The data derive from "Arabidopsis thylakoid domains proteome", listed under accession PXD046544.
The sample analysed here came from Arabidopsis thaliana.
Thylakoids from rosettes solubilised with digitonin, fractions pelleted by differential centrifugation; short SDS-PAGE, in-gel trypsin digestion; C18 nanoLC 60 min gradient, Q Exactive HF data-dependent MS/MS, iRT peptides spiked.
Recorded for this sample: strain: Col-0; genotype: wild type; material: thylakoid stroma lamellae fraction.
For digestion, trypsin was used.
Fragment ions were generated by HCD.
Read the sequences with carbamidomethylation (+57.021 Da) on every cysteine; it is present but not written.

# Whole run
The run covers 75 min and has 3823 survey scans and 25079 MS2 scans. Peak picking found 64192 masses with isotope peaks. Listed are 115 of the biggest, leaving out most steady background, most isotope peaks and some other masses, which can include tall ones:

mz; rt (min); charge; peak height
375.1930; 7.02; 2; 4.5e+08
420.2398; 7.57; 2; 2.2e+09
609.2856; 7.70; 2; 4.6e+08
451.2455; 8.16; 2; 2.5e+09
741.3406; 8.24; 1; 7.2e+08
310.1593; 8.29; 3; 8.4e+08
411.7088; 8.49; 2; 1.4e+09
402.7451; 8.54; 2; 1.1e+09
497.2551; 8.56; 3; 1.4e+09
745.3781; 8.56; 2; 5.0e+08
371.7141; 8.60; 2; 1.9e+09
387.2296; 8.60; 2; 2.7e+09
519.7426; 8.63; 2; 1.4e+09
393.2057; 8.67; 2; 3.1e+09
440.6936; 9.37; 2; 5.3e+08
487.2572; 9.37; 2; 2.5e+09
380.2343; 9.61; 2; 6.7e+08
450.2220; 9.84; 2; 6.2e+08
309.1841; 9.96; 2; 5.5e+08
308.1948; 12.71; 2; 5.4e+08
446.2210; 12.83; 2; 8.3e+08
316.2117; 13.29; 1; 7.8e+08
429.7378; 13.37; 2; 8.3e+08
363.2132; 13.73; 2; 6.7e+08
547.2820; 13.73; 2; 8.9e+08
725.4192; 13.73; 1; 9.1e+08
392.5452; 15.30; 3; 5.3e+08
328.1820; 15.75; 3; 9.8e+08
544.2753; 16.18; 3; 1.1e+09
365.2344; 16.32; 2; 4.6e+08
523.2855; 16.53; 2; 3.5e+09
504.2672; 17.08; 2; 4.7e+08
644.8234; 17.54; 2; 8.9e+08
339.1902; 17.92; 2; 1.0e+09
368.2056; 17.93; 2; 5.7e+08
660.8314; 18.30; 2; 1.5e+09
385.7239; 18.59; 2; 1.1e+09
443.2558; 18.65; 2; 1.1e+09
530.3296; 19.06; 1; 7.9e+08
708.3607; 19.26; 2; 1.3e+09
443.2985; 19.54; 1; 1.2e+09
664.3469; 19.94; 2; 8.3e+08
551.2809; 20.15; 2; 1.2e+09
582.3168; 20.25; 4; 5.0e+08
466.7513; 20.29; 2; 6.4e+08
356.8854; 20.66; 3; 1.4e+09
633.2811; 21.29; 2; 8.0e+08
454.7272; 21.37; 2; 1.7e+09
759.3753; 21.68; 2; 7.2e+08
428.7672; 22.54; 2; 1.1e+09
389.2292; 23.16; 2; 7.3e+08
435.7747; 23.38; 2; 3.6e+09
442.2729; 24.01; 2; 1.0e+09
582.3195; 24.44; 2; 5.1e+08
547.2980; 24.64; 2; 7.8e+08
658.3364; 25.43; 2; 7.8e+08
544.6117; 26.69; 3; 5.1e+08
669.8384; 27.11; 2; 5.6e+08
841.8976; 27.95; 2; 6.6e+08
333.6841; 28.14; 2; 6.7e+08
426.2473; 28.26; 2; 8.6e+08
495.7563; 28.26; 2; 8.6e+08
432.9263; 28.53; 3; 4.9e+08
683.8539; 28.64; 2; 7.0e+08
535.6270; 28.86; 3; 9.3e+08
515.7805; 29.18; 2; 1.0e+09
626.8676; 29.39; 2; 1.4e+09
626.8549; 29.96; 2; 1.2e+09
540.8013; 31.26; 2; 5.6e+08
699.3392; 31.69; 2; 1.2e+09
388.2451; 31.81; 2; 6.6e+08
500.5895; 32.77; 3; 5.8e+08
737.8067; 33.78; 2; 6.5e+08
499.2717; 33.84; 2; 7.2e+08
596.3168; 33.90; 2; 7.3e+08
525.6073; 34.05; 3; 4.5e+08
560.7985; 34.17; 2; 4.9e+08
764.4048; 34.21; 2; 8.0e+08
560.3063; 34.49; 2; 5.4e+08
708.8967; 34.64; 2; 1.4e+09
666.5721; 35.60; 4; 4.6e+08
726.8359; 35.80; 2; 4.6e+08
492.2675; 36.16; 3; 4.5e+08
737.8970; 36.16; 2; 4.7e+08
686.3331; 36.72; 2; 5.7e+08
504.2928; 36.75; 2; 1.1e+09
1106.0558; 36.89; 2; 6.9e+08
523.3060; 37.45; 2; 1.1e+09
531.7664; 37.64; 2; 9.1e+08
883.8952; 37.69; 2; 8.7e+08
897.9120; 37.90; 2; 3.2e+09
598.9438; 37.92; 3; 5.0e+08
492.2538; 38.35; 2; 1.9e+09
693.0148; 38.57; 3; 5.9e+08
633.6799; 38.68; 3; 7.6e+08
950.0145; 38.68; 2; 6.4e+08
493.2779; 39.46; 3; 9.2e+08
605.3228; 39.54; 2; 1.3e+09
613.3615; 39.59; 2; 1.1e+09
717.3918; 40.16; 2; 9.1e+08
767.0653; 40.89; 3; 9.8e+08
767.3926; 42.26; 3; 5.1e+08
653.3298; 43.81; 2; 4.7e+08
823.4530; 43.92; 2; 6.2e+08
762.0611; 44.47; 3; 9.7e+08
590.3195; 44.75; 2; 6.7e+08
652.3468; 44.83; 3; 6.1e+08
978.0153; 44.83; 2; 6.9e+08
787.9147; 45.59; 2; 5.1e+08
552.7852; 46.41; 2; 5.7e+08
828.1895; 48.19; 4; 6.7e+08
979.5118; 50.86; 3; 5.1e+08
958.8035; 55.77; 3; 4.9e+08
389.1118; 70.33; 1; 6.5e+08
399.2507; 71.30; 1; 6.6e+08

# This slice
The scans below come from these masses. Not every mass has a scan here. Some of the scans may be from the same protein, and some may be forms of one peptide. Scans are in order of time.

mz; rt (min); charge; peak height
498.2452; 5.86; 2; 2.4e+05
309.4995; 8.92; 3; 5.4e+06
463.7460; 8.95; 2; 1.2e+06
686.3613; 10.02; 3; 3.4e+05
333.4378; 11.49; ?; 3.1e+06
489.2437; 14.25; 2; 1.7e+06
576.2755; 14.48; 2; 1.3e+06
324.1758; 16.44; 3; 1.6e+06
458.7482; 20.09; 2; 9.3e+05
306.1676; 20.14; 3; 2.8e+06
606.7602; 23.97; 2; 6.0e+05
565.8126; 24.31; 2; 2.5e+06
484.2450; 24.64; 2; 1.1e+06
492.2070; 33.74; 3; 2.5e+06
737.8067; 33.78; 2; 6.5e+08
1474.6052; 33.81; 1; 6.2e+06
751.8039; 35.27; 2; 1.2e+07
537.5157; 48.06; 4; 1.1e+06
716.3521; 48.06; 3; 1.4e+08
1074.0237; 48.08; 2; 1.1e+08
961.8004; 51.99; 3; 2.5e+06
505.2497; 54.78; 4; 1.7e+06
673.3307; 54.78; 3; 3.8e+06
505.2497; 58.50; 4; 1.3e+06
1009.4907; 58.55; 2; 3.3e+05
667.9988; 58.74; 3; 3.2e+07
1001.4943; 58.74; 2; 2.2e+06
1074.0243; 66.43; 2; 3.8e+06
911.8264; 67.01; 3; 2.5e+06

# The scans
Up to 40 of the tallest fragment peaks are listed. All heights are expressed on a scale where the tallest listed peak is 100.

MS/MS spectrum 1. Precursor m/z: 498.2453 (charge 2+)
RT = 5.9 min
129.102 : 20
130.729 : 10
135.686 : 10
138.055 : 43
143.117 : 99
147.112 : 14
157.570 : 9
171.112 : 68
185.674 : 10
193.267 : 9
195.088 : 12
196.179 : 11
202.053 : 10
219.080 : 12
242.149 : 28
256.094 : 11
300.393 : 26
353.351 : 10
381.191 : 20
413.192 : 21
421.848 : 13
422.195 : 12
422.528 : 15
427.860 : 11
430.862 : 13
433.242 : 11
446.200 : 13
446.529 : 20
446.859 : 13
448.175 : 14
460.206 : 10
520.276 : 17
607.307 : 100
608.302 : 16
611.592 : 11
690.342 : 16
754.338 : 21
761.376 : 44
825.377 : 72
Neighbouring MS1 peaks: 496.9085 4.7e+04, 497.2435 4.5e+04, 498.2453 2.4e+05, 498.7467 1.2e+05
Assignments: 607.31 -> y6; 143.12 -> a2; 825.38 -> y8; 171.11 -> b2; 761.38 -> y8-CH4SO; 242.15 -> b3; 413.19 -> y8^2+; 754.34 -> y7; 129.10 -> y1-H2O; 381.19 -> y8-CH4SO^2+; 520.28 -> y5; 690.34 -> y7-CH4SO; 147.11 -> y1; 219.08 -> AM(+15.99) internal; 433.24 -> y4
Best match: AVAM(+15.99)SSGQTK, 0.99

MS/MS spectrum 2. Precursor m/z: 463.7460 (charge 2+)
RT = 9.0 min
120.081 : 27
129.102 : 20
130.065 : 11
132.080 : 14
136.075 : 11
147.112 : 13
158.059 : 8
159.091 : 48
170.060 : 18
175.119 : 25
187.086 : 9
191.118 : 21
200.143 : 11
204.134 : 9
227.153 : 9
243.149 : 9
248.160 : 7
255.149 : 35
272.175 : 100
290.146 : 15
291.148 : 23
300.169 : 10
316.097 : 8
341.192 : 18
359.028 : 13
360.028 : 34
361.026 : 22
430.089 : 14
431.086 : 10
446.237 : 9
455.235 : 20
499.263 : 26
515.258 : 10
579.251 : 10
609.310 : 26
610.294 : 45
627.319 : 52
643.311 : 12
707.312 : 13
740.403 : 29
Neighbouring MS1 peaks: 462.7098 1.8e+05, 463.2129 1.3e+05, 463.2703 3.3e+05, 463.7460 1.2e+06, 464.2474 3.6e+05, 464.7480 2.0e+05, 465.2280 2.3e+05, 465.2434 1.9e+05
Assignments: 272.18 -> a2; 627.32 -> y6; 159.09 -> immonium W; 610.29 -> y6-NH3; 740.40 -> y7; 609.31 -> y6-H2O; 499.26 -> y5; 129.10 -> y1-H2O; 455.24 -> precursor-NH3^2+; 341.19 -> y3; 147.11 -> y1; 515.26 -> b4; 300.17 -> b2; 204.13 -> y2
Best match: WIQSAHGK, 0.99

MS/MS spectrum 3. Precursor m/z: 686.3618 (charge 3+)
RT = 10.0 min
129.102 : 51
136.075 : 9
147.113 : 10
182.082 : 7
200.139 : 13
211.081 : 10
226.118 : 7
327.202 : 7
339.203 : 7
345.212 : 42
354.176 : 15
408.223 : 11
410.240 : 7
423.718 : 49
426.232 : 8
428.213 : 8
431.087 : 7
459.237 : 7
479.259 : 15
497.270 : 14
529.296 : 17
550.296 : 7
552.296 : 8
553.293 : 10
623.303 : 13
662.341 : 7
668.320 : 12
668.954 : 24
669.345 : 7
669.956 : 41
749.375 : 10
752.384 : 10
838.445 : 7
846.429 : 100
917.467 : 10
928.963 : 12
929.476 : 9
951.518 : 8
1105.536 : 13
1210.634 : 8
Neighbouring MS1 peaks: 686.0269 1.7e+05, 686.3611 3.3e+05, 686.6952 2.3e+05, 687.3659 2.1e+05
Assignments: 846.43 -> y8; 129.10 -> y1-H2O; 423.72 -> y8^2+; 354.18 -> PQQ internal; 1105.54 -> y11; 200.14 -> b2; 928.96 -> y18^2+; 408.22 -> b4-NH3; 147.11 -> y1; 752.38 -> y15^2+; 917.47 -> y9; 749.38 -> y7; 1210.63 -> b12; 951.52 -> b9; 459.24 -> y9^2+; 226.12 -> PQ internal; 838.45 -> b8; 662.34 -> y6
Best match: AKPQQPSTLSTAPSGSENKK with an M+1 precursor, 0.90

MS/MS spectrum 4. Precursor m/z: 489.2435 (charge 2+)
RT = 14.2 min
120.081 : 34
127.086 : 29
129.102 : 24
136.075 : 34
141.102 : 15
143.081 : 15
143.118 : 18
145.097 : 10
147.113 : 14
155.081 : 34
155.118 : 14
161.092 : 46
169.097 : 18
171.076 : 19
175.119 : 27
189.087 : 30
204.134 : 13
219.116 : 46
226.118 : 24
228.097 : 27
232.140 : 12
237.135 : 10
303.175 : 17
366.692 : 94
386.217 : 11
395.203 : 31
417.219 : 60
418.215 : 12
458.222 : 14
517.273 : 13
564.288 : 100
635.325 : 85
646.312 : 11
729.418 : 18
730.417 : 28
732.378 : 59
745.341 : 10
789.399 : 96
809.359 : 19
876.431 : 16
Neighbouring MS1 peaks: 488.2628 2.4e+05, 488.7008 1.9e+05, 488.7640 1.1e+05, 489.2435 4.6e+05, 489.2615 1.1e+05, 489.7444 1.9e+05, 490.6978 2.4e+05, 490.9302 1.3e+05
Assignments: 564.29 -> y5; 789.40 -> y8; 366.69 -> y7^2+; 635.33 -> y6; 417.22 -> y4; 732.38 -> y7; 161.09 -> a2; 155.08 -> GP internal; 120.08 -> immonium F; 395.20 -> y8^2+; 189.09 -> b2; 127.09 -> GP-CO internal; 175.12 -> y1; 228.10 -> b3-H2O; 226.12 -> GPA internal; 171.08 -> b2-H2O; 169.10 -> PA internal; 303.18 -> y3; 876.43 -> y9; 141.10 -> PA-CO internal; 232.14 -> y2
Best match: TSGPAFNAGR, 0.99

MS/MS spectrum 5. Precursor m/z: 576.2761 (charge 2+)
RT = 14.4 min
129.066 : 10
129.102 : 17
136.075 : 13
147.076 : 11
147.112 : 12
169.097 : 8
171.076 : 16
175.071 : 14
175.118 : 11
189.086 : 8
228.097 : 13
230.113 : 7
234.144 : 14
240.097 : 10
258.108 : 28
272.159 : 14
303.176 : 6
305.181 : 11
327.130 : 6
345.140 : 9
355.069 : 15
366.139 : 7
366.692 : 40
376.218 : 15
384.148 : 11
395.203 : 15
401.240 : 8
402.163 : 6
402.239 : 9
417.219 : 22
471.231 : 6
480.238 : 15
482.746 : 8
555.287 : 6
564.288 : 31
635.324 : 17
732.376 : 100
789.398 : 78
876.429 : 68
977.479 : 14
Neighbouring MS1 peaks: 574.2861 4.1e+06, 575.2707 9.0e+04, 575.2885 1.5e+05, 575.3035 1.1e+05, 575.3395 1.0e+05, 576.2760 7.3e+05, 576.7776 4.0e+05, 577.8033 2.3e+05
Against scan 4, the neutral mass is about 174.07 Da heavier. Shared peaks include that scan's y4, y5, y6, y7, y7^2+, y8, y8^2+ and y9.
Assignments: 732.38 -> y7; 789.40 -> y8; 876.43 -> y9; 366.69 -> y7^2+; 564.29 -> y5; 258.11 -> b3-H2O; 417.22 -> y4; 635.32 -> y6; 171.08 -> ST-H2O internal; 480.24 -> y10-H2O^2+; 395.20 -> y8^2+; 175.07 -> b2; 977.48 -> y10; 147.08 -> a2; 175.12 -> y1; 129.07 -> AG internal; 345.14 -> b4-H2O; 189.09 -> ST internal; 169.10 -> PA internal; 303.18 -> y3; 402.16 -> b5-H2O
Best match: SSTSGPAFNAGR, 0.99

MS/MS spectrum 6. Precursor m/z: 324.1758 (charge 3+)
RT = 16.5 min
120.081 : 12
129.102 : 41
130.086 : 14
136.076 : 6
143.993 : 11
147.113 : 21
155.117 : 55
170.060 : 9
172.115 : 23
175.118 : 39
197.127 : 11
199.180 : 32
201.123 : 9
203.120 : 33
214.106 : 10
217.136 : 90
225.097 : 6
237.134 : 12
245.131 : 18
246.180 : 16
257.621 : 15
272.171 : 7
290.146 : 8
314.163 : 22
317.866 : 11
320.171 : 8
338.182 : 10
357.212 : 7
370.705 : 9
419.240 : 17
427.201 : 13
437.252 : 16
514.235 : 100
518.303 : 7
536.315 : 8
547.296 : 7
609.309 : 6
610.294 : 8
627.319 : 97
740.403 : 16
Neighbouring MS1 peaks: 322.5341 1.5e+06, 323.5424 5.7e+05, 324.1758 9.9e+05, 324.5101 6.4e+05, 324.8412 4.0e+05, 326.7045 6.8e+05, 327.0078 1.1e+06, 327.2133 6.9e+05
Assignments: 514.24 -> y4; 627.32 -> y5; 217.14 -> MI-CO internal; 175.12 -> y1; 203.12 -> a2; 314.16 -> y5^2+; 245.13 -> MI internal; 740.40 -> y6; 257.62 -> y4^2+; 427.20 -> y3; 214.11 -> y3^2+; 338.18 -> LSH internal; 201.12 -> LS internal; 370.71 -> y6^2+; 290.15 -> y2; 610.29 -> y5-NH3; 320.17 -> LSH-H2O internal; 609.31 -> y5-H2O; 225.10 -> SH internal
Best match: VMILSHDR, 0.99

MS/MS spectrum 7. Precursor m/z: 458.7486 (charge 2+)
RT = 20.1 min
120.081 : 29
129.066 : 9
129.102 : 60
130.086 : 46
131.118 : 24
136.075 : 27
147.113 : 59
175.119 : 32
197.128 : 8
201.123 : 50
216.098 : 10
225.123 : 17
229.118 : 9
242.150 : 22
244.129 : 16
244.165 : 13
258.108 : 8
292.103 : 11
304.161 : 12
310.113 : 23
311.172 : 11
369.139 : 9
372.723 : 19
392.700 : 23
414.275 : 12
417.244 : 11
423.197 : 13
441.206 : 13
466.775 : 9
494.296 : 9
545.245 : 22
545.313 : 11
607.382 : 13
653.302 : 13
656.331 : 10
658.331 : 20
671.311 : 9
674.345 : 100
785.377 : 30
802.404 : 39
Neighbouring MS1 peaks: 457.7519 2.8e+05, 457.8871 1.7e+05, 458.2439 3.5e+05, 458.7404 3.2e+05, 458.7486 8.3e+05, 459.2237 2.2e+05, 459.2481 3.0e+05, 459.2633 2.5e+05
Assignments: 129.10 -> y1-H2O; 147.11 -> y1; 130.09 -> y1-NH3; 120.08 -> immonium F; 310.11 -> b3; 372.72 -> y6^2+; 423.20 -> b4; 653.30 -> b6-H2O; 607.38 -> y5; 292.10 -> b3-H2O; 494.30 -> y4; 671.31 -> b6
Best match: GDHLFTVK, 0.99

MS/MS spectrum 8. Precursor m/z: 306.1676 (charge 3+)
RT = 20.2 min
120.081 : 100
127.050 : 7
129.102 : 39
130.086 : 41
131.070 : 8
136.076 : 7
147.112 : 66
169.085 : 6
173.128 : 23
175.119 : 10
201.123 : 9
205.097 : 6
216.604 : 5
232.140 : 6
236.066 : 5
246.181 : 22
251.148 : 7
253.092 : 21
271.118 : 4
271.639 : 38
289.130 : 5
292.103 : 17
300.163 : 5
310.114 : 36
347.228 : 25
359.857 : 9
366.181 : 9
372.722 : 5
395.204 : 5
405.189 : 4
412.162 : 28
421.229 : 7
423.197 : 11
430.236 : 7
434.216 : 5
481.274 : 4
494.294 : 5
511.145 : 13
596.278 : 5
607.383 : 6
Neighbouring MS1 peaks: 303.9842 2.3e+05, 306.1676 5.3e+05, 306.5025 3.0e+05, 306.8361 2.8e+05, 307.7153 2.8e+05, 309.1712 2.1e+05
Same neutral mass as scan 7, in a different charge state and at about the same time. The peaks in common include scan 7's b3, b4, y1, y4, y5 and y6^2+.
Assignments: 120.08 -> immonium F; 147.11 -> y1; 130.09 -> y1-NH3; 129.10 -> y1-H2O; 310.11 -> b3; 347.23 -> y3; 173.13 -> TV-CO internal; 246.18 -> y2; 253.09 -> DH internal; 292.10 -> b3-H2O; 423.20 -> b4; 201.12 -> TV internal; 430.24 -> y7^2+; 251.15 -> HL internal; 421.23 -> y7-H2O^2+; 607.38 -> y5; 494.29 -> y4; 395.20 -> a4; 300.16 -> precursor-H2O^3+; 372.72 -> y6^2+; 405.19 -> b4-H2O
Best match: GDHLFTVK, 0.99

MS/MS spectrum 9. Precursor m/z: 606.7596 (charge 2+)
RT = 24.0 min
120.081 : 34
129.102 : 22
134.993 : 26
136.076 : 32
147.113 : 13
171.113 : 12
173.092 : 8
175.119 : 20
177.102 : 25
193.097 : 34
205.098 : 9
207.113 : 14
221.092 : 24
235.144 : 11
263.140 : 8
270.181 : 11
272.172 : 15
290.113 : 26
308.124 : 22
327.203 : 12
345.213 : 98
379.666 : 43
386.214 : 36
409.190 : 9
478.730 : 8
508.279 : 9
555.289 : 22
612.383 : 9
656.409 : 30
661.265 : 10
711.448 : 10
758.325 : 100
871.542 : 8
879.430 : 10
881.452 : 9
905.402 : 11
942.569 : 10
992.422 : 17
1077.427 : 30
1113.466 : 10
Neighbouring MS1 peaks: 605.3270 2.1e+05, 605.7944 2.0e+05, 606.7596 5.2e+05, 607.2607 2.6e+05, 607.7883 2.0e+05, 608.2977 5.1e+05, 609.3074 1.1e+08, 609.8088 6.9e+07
Assignments: 758.33 -> y7; 379.67 -> y7^2+; 386.21 -> y4; 193.10 -> a2; 120.08 -> immonium F; 136.08 -> immonium Y; 290.11 -> b3-H2O; 221.09 -> b2; 308.12 -> b3; 175.12 -> y1; 992.42 -> y9; 661.27 -> y6
Best match: GYSFPCDGPGR, 0.99

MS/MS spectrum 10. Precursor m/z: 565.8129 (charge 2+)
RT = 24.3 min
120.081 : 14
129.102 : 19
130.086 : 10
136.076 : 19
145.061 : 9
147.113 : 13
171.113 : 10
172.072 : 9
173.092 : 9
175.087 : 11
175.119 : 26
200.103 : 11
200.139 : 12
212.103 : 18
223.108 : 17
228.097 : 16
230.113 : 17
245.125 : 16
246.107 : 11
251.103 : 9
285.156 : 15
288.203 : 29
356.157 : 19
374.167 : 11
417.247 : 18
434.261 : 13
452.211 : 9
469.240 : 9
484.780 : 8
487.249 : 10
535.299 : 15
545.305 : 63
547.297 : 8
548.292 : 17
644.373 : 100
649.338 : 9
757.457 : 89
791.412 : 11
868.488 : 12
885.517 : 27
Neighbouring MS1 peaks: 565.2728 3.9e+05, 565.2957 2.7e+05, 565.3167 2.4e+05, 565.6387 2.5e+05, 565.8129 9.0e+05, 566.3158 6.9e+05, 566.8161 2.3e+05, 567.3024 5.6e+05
Assignments: 644.37 -> y5; 757.46 -> y6; 545.31 -> y4; 288.20 -> y2; 885.52 -> y7; 175.12 -> y1; 356.16 -> b4-H2O; 212.10 -> TQ-H2O internal; 417.25 -> y3; 230.11 -> TQ internal; 228.10 -> b3-H2O; 868.49 -> y7-NH3; 246.11 -> b3; 374.17 -> b4; 487.25 -> b5; 145.06 -> b2; 469.24 -> b5-H2O; 484.78 -> y8-H2O^2+
Best match: SGTQLVQEIR, 0.99

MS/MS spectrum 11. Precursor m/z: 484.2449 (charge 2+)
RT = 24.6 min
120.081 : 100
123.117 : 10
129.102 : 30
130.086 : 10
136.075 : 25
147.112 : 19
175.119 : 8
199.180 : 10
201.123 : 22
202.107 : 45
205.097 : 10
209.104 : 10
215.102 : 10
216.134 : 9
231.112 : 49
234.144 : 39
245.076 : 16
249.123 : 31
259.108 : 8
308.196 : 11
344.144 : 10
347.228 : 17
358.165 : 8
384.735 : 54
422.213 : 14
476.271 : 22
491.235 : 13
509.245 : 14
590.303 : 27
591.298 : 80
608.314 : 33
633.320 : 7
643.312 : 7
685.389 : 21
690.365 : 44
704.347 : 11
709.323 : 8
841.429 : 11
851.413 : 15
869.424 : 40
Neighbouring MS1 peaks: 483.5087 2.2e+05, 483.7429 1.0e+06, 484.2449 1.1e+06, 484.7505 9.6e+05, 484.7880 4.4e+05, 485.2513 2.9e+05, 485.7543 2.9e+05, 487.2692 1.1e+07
Assignments: 120.08 -> immonium F; 591.30 -> y5; 690.37 -> y6; 234.14 -> y2; 249.12 -> a2; 129.10 -> y1-H2O; 476.27 -> y4; 201.12 -> LS internal; 147.11 -> y1; 347.23 -> y3; 245.08 -> DE internal; 344.14 -> VDE internal; 215.10 -> VD internal; 130.09 -> y1-NH3; 216.13 -> y2-H2O; 259.11 -> b2-H2O
Best match: EFVDELSK with an M+1 precursor, 0.99

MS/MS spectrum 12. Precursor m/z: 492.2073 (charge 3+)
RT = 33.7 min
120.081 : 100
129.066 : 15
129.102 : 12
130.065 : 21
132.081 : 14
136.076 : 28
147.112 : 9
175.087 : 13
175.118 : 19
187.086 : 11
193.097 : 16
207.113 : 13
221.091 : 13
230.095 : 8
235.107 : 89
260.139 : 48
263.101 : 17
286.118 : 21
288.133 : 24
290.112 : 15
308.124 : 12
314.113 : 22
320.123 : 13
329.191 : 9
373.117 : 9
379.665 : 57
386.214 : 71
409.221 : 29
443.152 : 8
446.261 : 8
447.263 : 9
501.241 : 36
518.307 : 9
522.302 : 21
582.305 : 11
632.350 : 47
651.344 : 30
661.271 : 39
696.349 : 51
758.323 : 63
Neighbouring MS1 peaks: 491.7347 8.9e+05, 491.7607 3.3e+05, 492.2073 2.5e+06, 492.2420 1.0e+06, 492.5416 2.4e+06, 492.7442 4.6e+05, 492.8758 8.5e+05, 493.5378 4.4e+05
Against scan 9, the neutral mass is about 262.10 Da heavier. Recurring here: scan 9's y1, y4, y6, y7 and y7^2+.
Assignments: 120.08 -> immonium F; 235.11 -> a2; 386.21 -> y4; 758.32 -> y7; 379.67 -> y7^2+; 661.27 -> y6; 501.24 -> y5; 136.08 -> immonium Y; 175.12 -> y1; 263.10 -> b2; 193.10 -> GY-CO internal; 290.11 -> GYS-H2O internal; 221.09 -> GY internal; 320.12 -> b3; 308.12 -> GYS internal; 329.19 -> y3; 373.12 -> PCD internal
Best match: DFGYSFPCDGPGR, 0.99

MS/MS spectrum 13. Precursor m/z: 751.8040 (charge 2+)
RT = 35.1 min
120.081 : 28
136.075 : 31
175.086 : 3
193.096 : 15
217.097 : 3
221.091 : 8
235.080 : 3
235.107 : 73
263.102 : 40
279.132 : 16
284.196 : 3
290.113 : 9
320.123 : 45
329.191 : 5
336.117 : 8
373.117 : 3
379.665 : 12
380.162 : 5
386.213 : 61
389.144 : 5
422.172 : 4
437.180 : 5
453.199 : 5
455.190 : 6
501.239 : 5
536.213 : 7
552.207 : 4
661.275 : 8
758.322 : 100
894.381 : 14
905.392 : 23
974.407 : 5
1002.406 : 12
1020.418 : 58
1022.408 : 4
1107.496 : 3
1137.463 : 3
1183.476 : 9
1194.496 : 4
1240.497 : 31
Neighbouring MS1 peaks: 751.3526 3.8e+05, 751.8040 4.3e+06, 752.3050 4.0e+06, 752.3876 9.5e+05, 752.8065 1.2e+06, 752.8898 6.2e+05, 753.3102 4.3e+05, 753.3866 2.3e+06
Against scan 12, this peptide measures about 27.99 Da heavier. Recurring here: that scan's b2, b3, y3, y4, y5, y6, y7 and y7^2+.
Assignments: 758.32 -> y7; 235.11 -> a2; 386.21 -> y4; 1020.42 -> y9; 320.12 -> b3; 263.10 -> b2; 136.08 -> immonium Y; 1240.50 -> y11; 120.08 -> immonium F; 905.39 -> y8; 193.10 -> GY-CO internal; 1002.41 -> y9-H2O; 379.67 -> y7^2+; 1183.48 -> y10; 336.12 -> GYS(+27.99) internal; 221.09 -> GY internal; 661.28 -> y6; 453.20 -> y8^2+; 329.19 -> y3; 501.24 -> y5; 373.12 -> PCD internal
Best match: DFGYS(+27.99)FPCDGPGR, 0.90

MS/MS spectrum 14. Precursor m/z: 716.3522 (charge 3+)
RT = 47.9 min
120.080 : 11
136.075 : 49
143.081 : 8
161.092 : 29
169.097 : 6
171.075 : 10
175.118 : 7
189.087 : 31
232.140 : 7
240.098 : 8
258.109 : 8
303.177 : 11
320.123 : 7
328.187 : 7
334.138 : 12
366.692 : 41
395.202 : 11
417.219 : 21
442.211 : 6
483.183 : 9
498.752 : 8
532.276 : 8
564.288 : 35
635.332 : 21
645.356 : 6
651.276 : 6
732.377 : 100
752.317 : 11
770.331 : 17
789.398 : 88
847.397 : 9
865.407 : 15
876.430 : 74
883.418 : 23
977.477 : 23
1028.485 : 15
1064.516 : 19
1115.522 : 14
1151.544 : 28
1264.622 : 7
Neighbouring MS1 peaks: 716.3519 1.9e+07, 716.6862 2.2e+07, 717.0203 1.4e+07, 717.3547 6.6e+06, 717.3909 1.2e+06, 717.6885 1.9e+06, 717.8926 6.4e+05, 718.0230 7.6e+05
Against scan 5, the neutral mass is about 995.50 Da heavier. Recurring here: that scan's y4, y5, y7, y7^2+, y8, y8^2+, y9 and y10.
Assignments: 732.38 -> y7; 789.40 -> y8; 876.43 -> y9; 136.08 -> immonium Y; 366.69 -> y7^2+; 564.29 -> y5; 189.09 -> b2; 161.09 -> a2; 1151.54 -> y12; 977.48 -> y10; 883.42 -> b8; 417.22 -> y4; 1064.52 -> y11; 770.33 -> b7; 865.41 -> b8-H2O; 334.14 -> b3-H2O; 752.32 -> b7-H2O; 303.18 -> y3; 120.08 -> immonium F; 395.20 -> y8^2+; 171.08 -> b2-H2O; 483.18 -> YGFD internal; 320.12 -> GFD internal; 328.19 -> DVL internal; 1264.62 -> y13; 232.14 -> y2; 175.12 -> y1; 169.10 -> PA internal
Best match: TSYGFDVLLSSTSGPAFNAGR, 0.99

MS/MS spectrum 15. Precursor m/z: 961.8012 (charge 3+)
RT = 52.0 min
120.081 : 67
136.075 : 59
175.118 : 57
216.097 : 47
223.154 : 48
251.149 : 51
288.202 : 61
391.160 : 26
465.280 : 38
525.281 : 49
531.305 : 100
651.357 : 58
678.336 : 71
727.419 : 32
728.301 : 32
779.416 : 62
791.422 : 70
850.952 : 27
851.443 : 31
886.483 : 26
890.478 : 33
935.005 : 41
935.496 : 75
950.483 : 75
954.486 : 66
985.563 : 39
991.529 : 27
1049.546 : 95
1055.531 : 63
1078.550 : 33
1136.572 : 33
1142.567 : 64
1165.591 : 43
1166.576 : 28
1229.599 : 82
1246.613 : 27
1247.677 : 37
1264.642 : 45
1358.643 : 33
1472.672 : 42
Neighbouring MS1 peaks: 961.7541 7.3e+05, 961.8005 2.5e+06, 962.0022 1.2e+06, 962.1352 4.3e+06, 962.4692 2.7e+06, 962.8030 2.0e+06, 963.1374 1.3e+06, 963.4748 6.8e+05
Assignments: 531.31 -> y4; 1049.55 -> b9; 1229.60 -> y10; 950.48 -> b8; 678.34 -> y5; 791.42 -> y6; 120.08 -> immonium F; 954.49 -> y7; 1142.57 -> y9; 1055.53 -> y8; 779.42 -> b6; 288.20 -> y2; 136.08 -> immonium Y; 651.36 -> b5; 175.12 -> y1; 251.15 -> b2; 525.28 -> b9^2+; 223.15 -> a2; 216.10 -> SQ internal; 1264.64 -> b11; 1165.59 -> y10-CH4SO; 1472.67 -> y12; 465.28 -> b4; 1358.64 -> y11; 1136.57 -> b10; 727.42 -> y6-CH4SO; 991.53 -> y8-CH4SO; 1246.61 -> b11-H2O; 391.16 -> FNE internal
Best match: HITLWQGNVSQFNESSTYLM(+15.99)GWLR, 0.99

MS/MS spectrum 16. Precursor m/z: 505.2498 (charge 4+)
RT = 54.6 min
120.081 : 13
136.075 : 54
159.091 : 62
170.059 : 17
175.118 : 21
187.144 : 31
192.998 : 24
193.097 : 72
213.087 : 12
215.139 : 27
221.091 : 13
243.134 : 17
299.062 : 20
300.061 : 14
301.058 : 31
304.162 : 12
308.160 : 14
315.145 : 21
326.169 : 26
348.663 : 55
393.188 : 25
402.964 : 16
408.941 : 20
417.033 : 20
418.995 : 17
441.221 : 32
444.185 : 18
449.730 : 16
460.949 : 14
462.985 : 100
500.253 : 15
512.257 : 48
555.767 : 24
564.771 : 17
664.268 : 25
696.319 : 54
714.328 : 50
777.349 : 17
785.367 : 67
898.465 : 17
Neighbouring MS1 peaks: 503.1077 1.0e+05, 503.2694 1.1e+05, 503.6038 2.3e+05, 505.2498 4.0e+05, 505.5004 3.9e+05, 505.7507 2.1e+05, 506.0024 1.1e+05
Assignments: 193.10 -> a2; 785.37 -> y6; 159.09 -> immonium W; 348.66 -> y5-H2O^2+; 136.08 -> immonium Y; 696.32 -> y5-H2O; 714.33 -> y5; 512.26 -> y4; 441.22 -> y3; 187.14 -> TL-CO internal; 215.14 -> TL internal; 664.27 -> b5; 393.19 -> y6^2+; 555.77 -> y9-H2O^2+; 315.15 -> WQ internal; 175.12 -> y1; 444.19 -> WQE internal; 243.13 -> EL internal; 898.47 -> y7; 564.77 -> y9^2+; 777.35 -> b6; 449.73 -> y7^2+; 500.25 -> y8^2+; 221.09 -> b2; 304.16 -> y2
Best match: GYWQELIETLAW(+15.99)AHER, 0.90

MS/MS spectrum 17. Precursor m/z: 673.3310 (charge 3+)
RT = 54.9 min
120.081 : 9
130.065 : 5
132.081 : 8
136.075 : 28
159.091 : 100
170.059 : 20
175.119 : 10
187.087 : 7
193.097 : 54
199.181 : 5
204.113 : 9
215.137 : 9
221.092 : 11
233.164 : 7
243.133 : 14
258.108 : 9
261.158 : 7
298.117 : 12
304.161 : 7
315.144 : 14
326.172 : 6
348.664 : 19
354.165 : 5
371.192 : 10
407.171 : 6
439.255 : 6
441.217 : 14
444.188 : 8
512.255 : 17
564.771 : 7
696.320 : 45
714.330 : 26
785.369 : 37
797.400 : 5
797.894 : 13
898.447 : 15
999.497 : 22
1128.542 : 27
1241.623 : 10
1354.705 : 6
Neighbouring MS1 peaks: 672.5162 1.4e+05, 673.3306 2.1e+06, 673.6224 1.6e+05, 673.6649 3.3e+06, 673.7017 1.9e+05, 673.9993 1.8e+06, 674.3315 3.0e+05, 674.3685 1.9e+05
The same neutral mass as scan 16, in a different charge state and at about the same time. Shared peaks include that scan's y1, y2, y3, y4, y5, y6, y7 and y9^2+.
Assignments: 159.09 -> immonium W; 193.10 -> a2; 696.32 -> y5-H2O; 785.37 -> y6; 136.08 -> immonium Y; 1128.54 -> y9; 714.33 -> y5; 999.50 -> y8; 348.66 -> y5-H2O^2+; 512.26 -> y4; 898.45 -> y7; 441.22 -> y3; 315.14 -> WQ internal; 243.13 -> EL internal; 797.89 -> y13-NH3^2+; 221.09 -> b2; 1241.62 -> y10; 371.19 -> QEL internal; 175.12 -> y1; 258.11 -> QE internal; 215.14 -> TL internal; 444.19 -> WQE internal; 304.16 -> y2; 564.77 -> y9^2+; 1354.71 -> y11; 407.17 -> b3; 797.40 -> y13-H2O^2+
Best match: GYWQELIETLAW(+15.99)AHER, 0.90

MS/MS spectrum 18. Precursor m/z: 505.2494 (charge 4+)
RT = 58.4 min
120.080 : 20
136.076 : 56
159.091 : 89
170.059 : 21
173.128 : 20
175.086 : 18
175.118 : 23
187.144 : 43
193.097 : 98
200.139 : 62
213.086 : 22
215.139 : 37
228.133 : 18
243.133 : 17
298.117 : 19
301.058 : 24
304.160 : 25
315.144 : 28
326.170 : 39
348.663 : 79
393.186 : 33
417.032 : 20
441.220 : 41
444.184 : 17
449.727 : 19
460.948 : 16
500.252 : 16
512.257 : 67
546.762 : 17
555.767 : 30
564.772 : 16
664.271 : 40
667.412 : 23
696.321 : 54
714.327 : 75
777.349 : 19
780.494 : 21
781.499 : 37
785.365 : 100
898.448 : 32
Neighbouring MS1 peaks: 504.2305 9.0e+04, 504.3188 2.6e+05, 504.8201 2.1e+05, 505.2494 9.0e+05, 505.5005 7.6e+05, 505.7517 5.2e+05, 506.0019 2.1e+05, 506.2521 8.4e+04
Same precursor as scan 16, but 4 min later. The peaks in common include scan 16's y4, y5, y6, y6^2+, y7, y7^2+, y8^2+ and y9^2+.
Assignments: 785.37 -> y6; 193.10 -> a2; 159.09 -> immonium W; 348.66 -> y5-H2O^2+; 714.33 -> y5; 512.26 -> y4; 136.08 -> immonium Y; 696.32 -> y5-H2O; 187.14 -> TL-CO internal; 441.22 -> y3; 664.27 -> b5; 215.14 -> TL internal; 393.19 -> y6^2+; 898.45 -> y7; 555.77 -> y9-H2O^2+; 315.14 -> WQ internal; 304.16 -> y2; 175.12 -> y1; 777.35 -> b6; 449.73 -> y7^2+; 444.18 -> WQE internal; 243.13 -> EL internal; 500.25 -> y8^2+; 564.77 -> y9^2+
Best match: GYWQELIETLAW(+15.99)AHER, 0.90

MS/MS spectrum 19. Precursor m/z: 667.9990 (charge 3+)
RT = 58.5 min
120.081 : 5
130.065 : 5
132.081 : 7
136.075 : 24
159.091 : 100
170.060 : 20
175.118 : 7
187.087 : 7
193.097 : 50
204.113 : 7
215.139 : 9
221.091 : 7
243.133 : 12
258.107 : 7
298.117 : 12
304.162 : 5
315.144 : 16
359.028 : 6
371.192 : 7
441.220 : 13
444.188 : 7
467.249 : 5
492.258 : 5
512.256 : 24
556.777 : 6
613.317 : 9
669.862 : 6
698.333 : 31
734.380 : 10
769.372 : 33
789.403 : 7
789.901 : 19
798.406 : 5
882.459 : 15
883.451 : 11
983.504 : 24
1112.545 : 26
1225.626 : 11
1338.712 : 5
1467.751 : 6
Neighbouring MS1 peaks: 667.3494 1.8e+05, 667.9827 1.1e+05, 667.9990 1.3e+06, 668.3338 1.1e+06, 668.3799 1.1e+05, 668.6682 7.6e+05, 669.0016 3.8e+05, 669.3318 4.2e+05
Compared with scan 18, this peptide measures about 15.99 Da lighter. Shared peaks include scan 18's y1, y2, y3 and y4. Shifted by that mass, divided by the ion's charge: that scan's y5 to 698.33, y6 to 769.37, y7 to 882.46, y8^2+ to 492.26, y9^2+ to 556.78.
Assignments: 159.09 -> immonium W; 193.10 -> a2; 769.37 -> y6; 698.33 -> y5; 1112.55 -> y9; 136.08 -> immonium Y; 512.26 -> y4; 983.50 -> y8; 789.90 -> y13-NH3^2+; 315.14 -> WQ internal; 882.46 -> y7; 441.22 -> y3; 243.13 -> EL internal; 1225.63 -> y10; 734.38 -> y12^2+; 215.14 -> TL internal; 613.32 -> y10^2+; 175.12 -> y1; 371.19 -> QEL internal; 789.40 -> y13-H2O^2+; 444.19 -> WQE internal; 221.09 -> b2; 258.11 -> QE internal; 556.78 -> y9^2+; 669.86 -> y11^2+; 1467.75 -> y12; 492.26 -> y8^2+; 304.16 -> y2; 1338.71 -> y11; 798.41 -> y13^2+
Best match: GYWQELIETLAWAHER, 0.99

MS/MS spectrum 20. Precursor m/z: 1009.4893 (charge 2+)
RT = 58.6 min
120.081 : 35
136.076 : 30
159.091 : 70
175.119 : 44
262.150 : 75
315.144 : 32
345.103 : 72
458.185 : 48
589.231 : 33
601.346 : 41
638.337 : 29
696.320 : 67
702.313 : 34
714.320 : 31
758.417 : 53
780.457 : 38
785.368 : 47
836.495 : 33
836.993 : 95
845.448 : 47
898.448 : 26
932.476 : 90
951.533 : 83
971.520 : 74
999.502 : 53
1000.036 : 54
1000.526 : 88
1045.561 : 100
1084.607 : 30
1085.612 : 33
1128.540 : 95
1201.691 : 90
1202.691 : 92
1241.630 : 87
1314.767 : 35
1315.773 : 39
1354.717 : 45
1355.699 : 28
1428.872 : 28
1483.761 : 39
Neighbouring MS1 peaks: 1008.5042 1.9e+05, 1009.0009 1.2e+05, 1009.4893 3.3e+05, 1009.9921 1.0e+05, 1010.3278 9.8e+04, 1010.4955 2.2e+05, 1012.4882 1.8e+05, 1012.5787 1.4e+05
The same neutral mass as scan 18, in a different charge state and at about the same time. The peaks in common include that scan's y1, y5, y6 and y7.
Assignments: 1128.54 -> y9; 1241.63 -> y10; 159.09 -> immonium W; 696.32 -> y5-H2O; 999.50 -> y8; 785.37 -> y6; 1354.72 -> y11; 175.12 -> y1; 1483.76 -> y12; 714.32 -> y5; 136.08 -> immonium Y; 898.45 -> y7
Best match: GYWQELIETLAW(+15.99)AHER, 0.50 / GYWQELIETLAWAH(+15.99)ER, 0.20
Too few site-determining ions to place the modification firmly.

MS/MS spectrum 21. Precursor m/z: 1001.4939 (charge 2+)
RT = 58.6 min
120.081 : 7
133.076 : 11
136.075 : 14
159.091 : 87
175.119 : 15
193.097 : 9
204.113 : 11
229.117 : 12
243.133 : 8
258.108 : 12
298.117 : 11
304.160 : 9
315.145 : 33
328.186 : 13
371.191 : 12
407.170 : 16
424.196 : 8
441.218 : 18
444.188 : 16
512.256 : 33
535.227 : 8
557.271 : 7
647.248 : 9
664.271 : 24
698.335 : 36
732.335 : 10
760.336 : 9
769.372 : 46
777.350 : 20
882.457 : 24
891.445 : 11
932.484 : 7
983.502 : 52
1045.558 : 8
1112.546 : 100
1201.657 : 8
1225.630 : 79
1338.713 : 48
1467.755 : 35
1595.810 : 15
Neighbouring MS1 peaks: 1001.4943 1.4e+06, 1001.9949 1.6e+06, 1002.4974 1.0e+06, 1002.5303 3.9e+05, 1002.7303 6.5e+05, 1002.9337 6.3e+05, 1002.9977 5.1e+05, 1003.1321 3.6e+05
Same neutral mass as scan 19, at another charge and at about the same time. The peaks in common include that scan's y5, y6, y7, y8, y9, y10, y11 and y12.
Assignments: 1112.55 -> y9; 159.09 -> immonium W; 1225.63 -> y10; 983.50 -> y8; 1338.71 -> y11; 769.37 -> y6; 698.34 -> y5; 1467.76 -> y12; 315.15 -> WQ internal; 512.26 -> y4; 882.46 -> y7; 664.27 -> b5; 777.35 -> b6; 441.22 -> y3; 444.19 -> WQE internal; 407.17 -> b3; 175.12 -> y1; 1595.81 -> y13; 136.08 -> immonium Y; 258.11 -> QE internal; 371.19 -> QEL internal; 891.45 -> y14^2+; 193.10 -> a2; 304.16 -> y2; 647.25 -> b5-NH3; 424.20 -> y3-NH3; 535.23 -> b4; 243.13 -> EL internal; 557.27 -> WQEL internal
Best match: GYWQELIETLAWAHER, 0.99

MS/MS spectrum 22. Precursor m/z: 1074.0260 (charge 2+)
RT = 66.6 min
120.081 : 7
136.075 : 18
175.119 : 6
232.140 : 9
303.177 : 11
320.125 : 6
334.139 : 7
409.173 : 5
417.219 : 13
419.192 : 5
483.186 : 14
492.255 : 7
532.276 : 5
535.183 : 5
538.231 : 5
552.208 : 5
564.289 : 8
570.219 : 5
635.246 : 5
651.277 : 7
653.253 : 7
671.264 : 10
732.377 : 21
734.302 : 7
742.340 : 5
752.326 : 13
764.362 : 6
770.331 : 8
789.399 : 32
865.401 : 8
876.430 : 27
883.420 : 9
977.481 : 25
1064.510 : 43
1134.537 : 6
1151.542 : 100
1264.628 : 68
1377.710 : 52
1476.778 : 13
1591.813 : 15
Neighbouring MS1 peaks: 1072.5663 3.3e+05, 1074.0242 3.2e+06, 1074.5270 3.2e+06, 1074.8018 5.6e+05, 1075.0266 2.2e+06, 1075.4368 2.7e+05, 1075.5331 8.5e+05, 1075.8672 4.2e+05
Same neutral mass as scan 14, at another charge, but 19 min later. Recurring here: scan 14's y5, y7, y8, y9, y10, y11, y12 and y13.
Assignments: 1151.54 -> y12; 1264.63 -> y13; 1377.71 -> y14; 1064.51 -> y11; 789.40 -> y8; 876.43 -> y9; 977.48 -> y10; 732.38 -> y7; 136.08 -> immonium Y; 1591.81 -> y16; 483.19 -> YGFD internal; 417.22 -> y4; 1476.78 -> y15; 752.33 -> b7-H2O; 303.18 -> y3; 671.26 -> b6; 232.14 -> y2; 883.42 -> b8; 865.40 -> b8-H2O; 564.29 -> y5; 770.33 -> b7; 334.14 -> b3-H2O; 653.25 -> b6-H2O; 120.08 -> immonium F; 175.12 -> y1; 320.13 -> GFD internal; 742.34 -> a7; 409.17 -> b4; 538.23 -> b5-H2O; 419.19 -> GFDV internal
Best match: TSYGFDVLLSSTSGPAFNAGR, 0.99

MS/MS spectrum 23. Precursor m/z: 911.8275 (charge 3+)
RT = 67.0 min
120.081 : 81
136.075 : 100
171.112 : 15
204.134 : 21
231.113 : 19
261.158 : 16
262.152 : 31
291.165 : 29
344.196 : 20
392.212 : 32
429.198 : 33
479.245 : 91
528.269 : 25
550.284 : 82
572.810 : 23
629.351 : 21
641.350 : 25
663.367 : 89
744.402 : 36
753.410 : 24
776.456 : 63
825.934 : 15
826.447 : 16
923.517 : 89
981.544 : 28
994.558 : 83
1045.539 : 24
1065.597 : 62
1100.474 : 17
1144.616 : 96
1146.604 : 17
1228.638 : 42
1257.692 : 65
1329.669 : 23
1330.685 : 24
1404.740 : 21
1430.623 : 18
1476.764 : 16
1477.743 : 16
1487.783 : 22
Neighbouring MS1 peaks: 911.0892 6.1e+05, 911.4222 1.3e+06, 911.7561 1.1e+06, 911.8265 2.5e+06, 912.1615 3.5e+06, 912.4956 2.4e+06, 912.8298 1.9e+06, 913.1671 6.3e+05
Assignments: 136.08 -> immonium Y; 1144.62 -> b11; 479.25 -> y5; 663.37 -> y7; 923.52 -> y9; 994.56 -> y10; 550.28 -> y6; 120.08 -> immonium F; 1257.69 -> b12; 776.46 -> y8; 1065.60 -> y11; 1228.64 -> y12; 744.40 -> b14-H2O^2+; 392.21 -> y4; 291.17 -> y3; 981.54 -> b10; 753.41 -> b14^2+; 572.81 -> b11^2+; 1487.78 -> b14-H2O; 1404.74 -> b13; 204.13 -> y2; 629.35 -> b12^2+; 261.16 -> IF internal; 1476.76 -> y14; 825.93 -> b15-H2O^2+; 171.11 -> GL internal
Best match: LVGLAHFSVGYIFTYAAFLIASTSGK, 0.99

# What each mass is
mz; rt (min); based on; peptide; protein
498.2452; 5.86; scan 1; AVAM(+15.99)SSGQTK; RPS1
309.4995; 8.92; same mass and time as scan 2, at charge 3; WIQSAHGK; psaB
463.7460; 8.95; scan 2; WIQSAHGK; psaB
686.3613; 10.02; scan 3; AKPQQPSTLSTAPSGSENKK with an M+1 precursor; hypothetical protein (A0A7G2E8T0)
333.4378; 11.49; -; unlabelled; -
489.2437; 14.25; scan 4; TSGPAFNAGR; psaB
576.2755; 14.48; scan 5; SSTSGPAFNAGR; psaB
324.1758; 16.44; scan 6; VMILSHDR; RPS1
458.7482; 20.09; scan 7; GDHLFTVK; hypothetical protein (A0A7G2E8T0)
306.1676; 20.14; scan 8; GDHLFTVK; hypothetical protein (A0A7G2E8T0)
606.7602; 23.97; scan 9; GYSFPCDGPGR; psaB
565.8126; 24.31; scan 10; SGTQLVQEIR; ABC1K7
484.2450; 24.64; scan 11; EFVDELSK with an M+1 precursor; ABC1K7
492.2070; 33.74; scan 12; DFGYSFPCDGPGR; psaB
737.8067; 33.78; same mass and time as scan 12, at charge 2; DFGYSFPCDGPGR; psaB
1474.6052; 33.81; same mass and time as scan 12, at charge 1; DFGYSFPCDGPGR; psaB
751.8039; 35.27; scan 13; DFGYS(+27.99)FPCDGPGR; psaB
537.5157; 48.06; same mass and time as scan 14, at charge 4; TSYGFDVLLSSTSGPAFNAGR; psaB
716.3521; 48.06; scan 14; TSYGFDVLLSSTSGPAFNAGR; psaB
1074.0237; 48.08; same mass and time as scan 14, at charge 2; TSYGFDVLLSSTSGPAFNAGR; psaB
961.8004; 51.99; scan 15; HITLWQGNVSQFNESSTYLM(+15.99)GWLR; psaB
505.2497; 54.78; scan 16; GYWQELIETLAW(+15.99)AHER; psaB
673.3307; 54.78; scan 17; GYWQELIETLAW(+15.99)AHER; psaB
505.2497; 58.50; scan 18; GYWQELIETLAW(+15.99)AHER; psaB
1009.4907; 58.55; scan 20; GYWQELIETLAW(+15.99)AHER (uncertain); psaB, if the peptide is right
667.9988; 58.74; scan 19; GYWQELIETLAWAHER; psaB
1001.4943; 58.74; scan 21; GYWQELIETLAWAHER; psaB
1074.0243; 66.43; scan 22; TSYGFDVLLSSTSGPAFNAGR; psaB
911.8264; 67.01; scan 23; LVGLAHFSVGYIFTYAAFLIASTSGK; psaB

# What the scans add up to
- Scans 1 and 6: 2 peptides of Small ribosomal subunit protein bS1c (RPS1, Q93VC7). These scans cover residues 45-54 and 315-322 of its 416 residues.
- Scans 2, 4, 5, 9, 12, 13, 14, 15, 16, 17, 18, 19, 21, 22 and 23: 9 peptides of Photosystem I P700 chlorophyll a apoprotein A2 (psaB, P56767). These scans cover residues 462-490, 552-564, 598-621, 669-684 and 707-732 of its 734 residues. Scan 20 may belong here too.
- Scans 3, 7 and 8: 2 peptides of hypothetical protein (AT9943_LOCUS5972, A0A7G2E8T0). These scans cover residues 407-414 and 447-466 of its 505 residues.
- Scans 10 and 11: 2 peptides of Protein ACTIVITY OF BC1 COMPLEX KINASE 7, chloroplastic (ABC1K7, B9DGY1). These scans cover residues 221-228 and 575-584 of its 695 residues.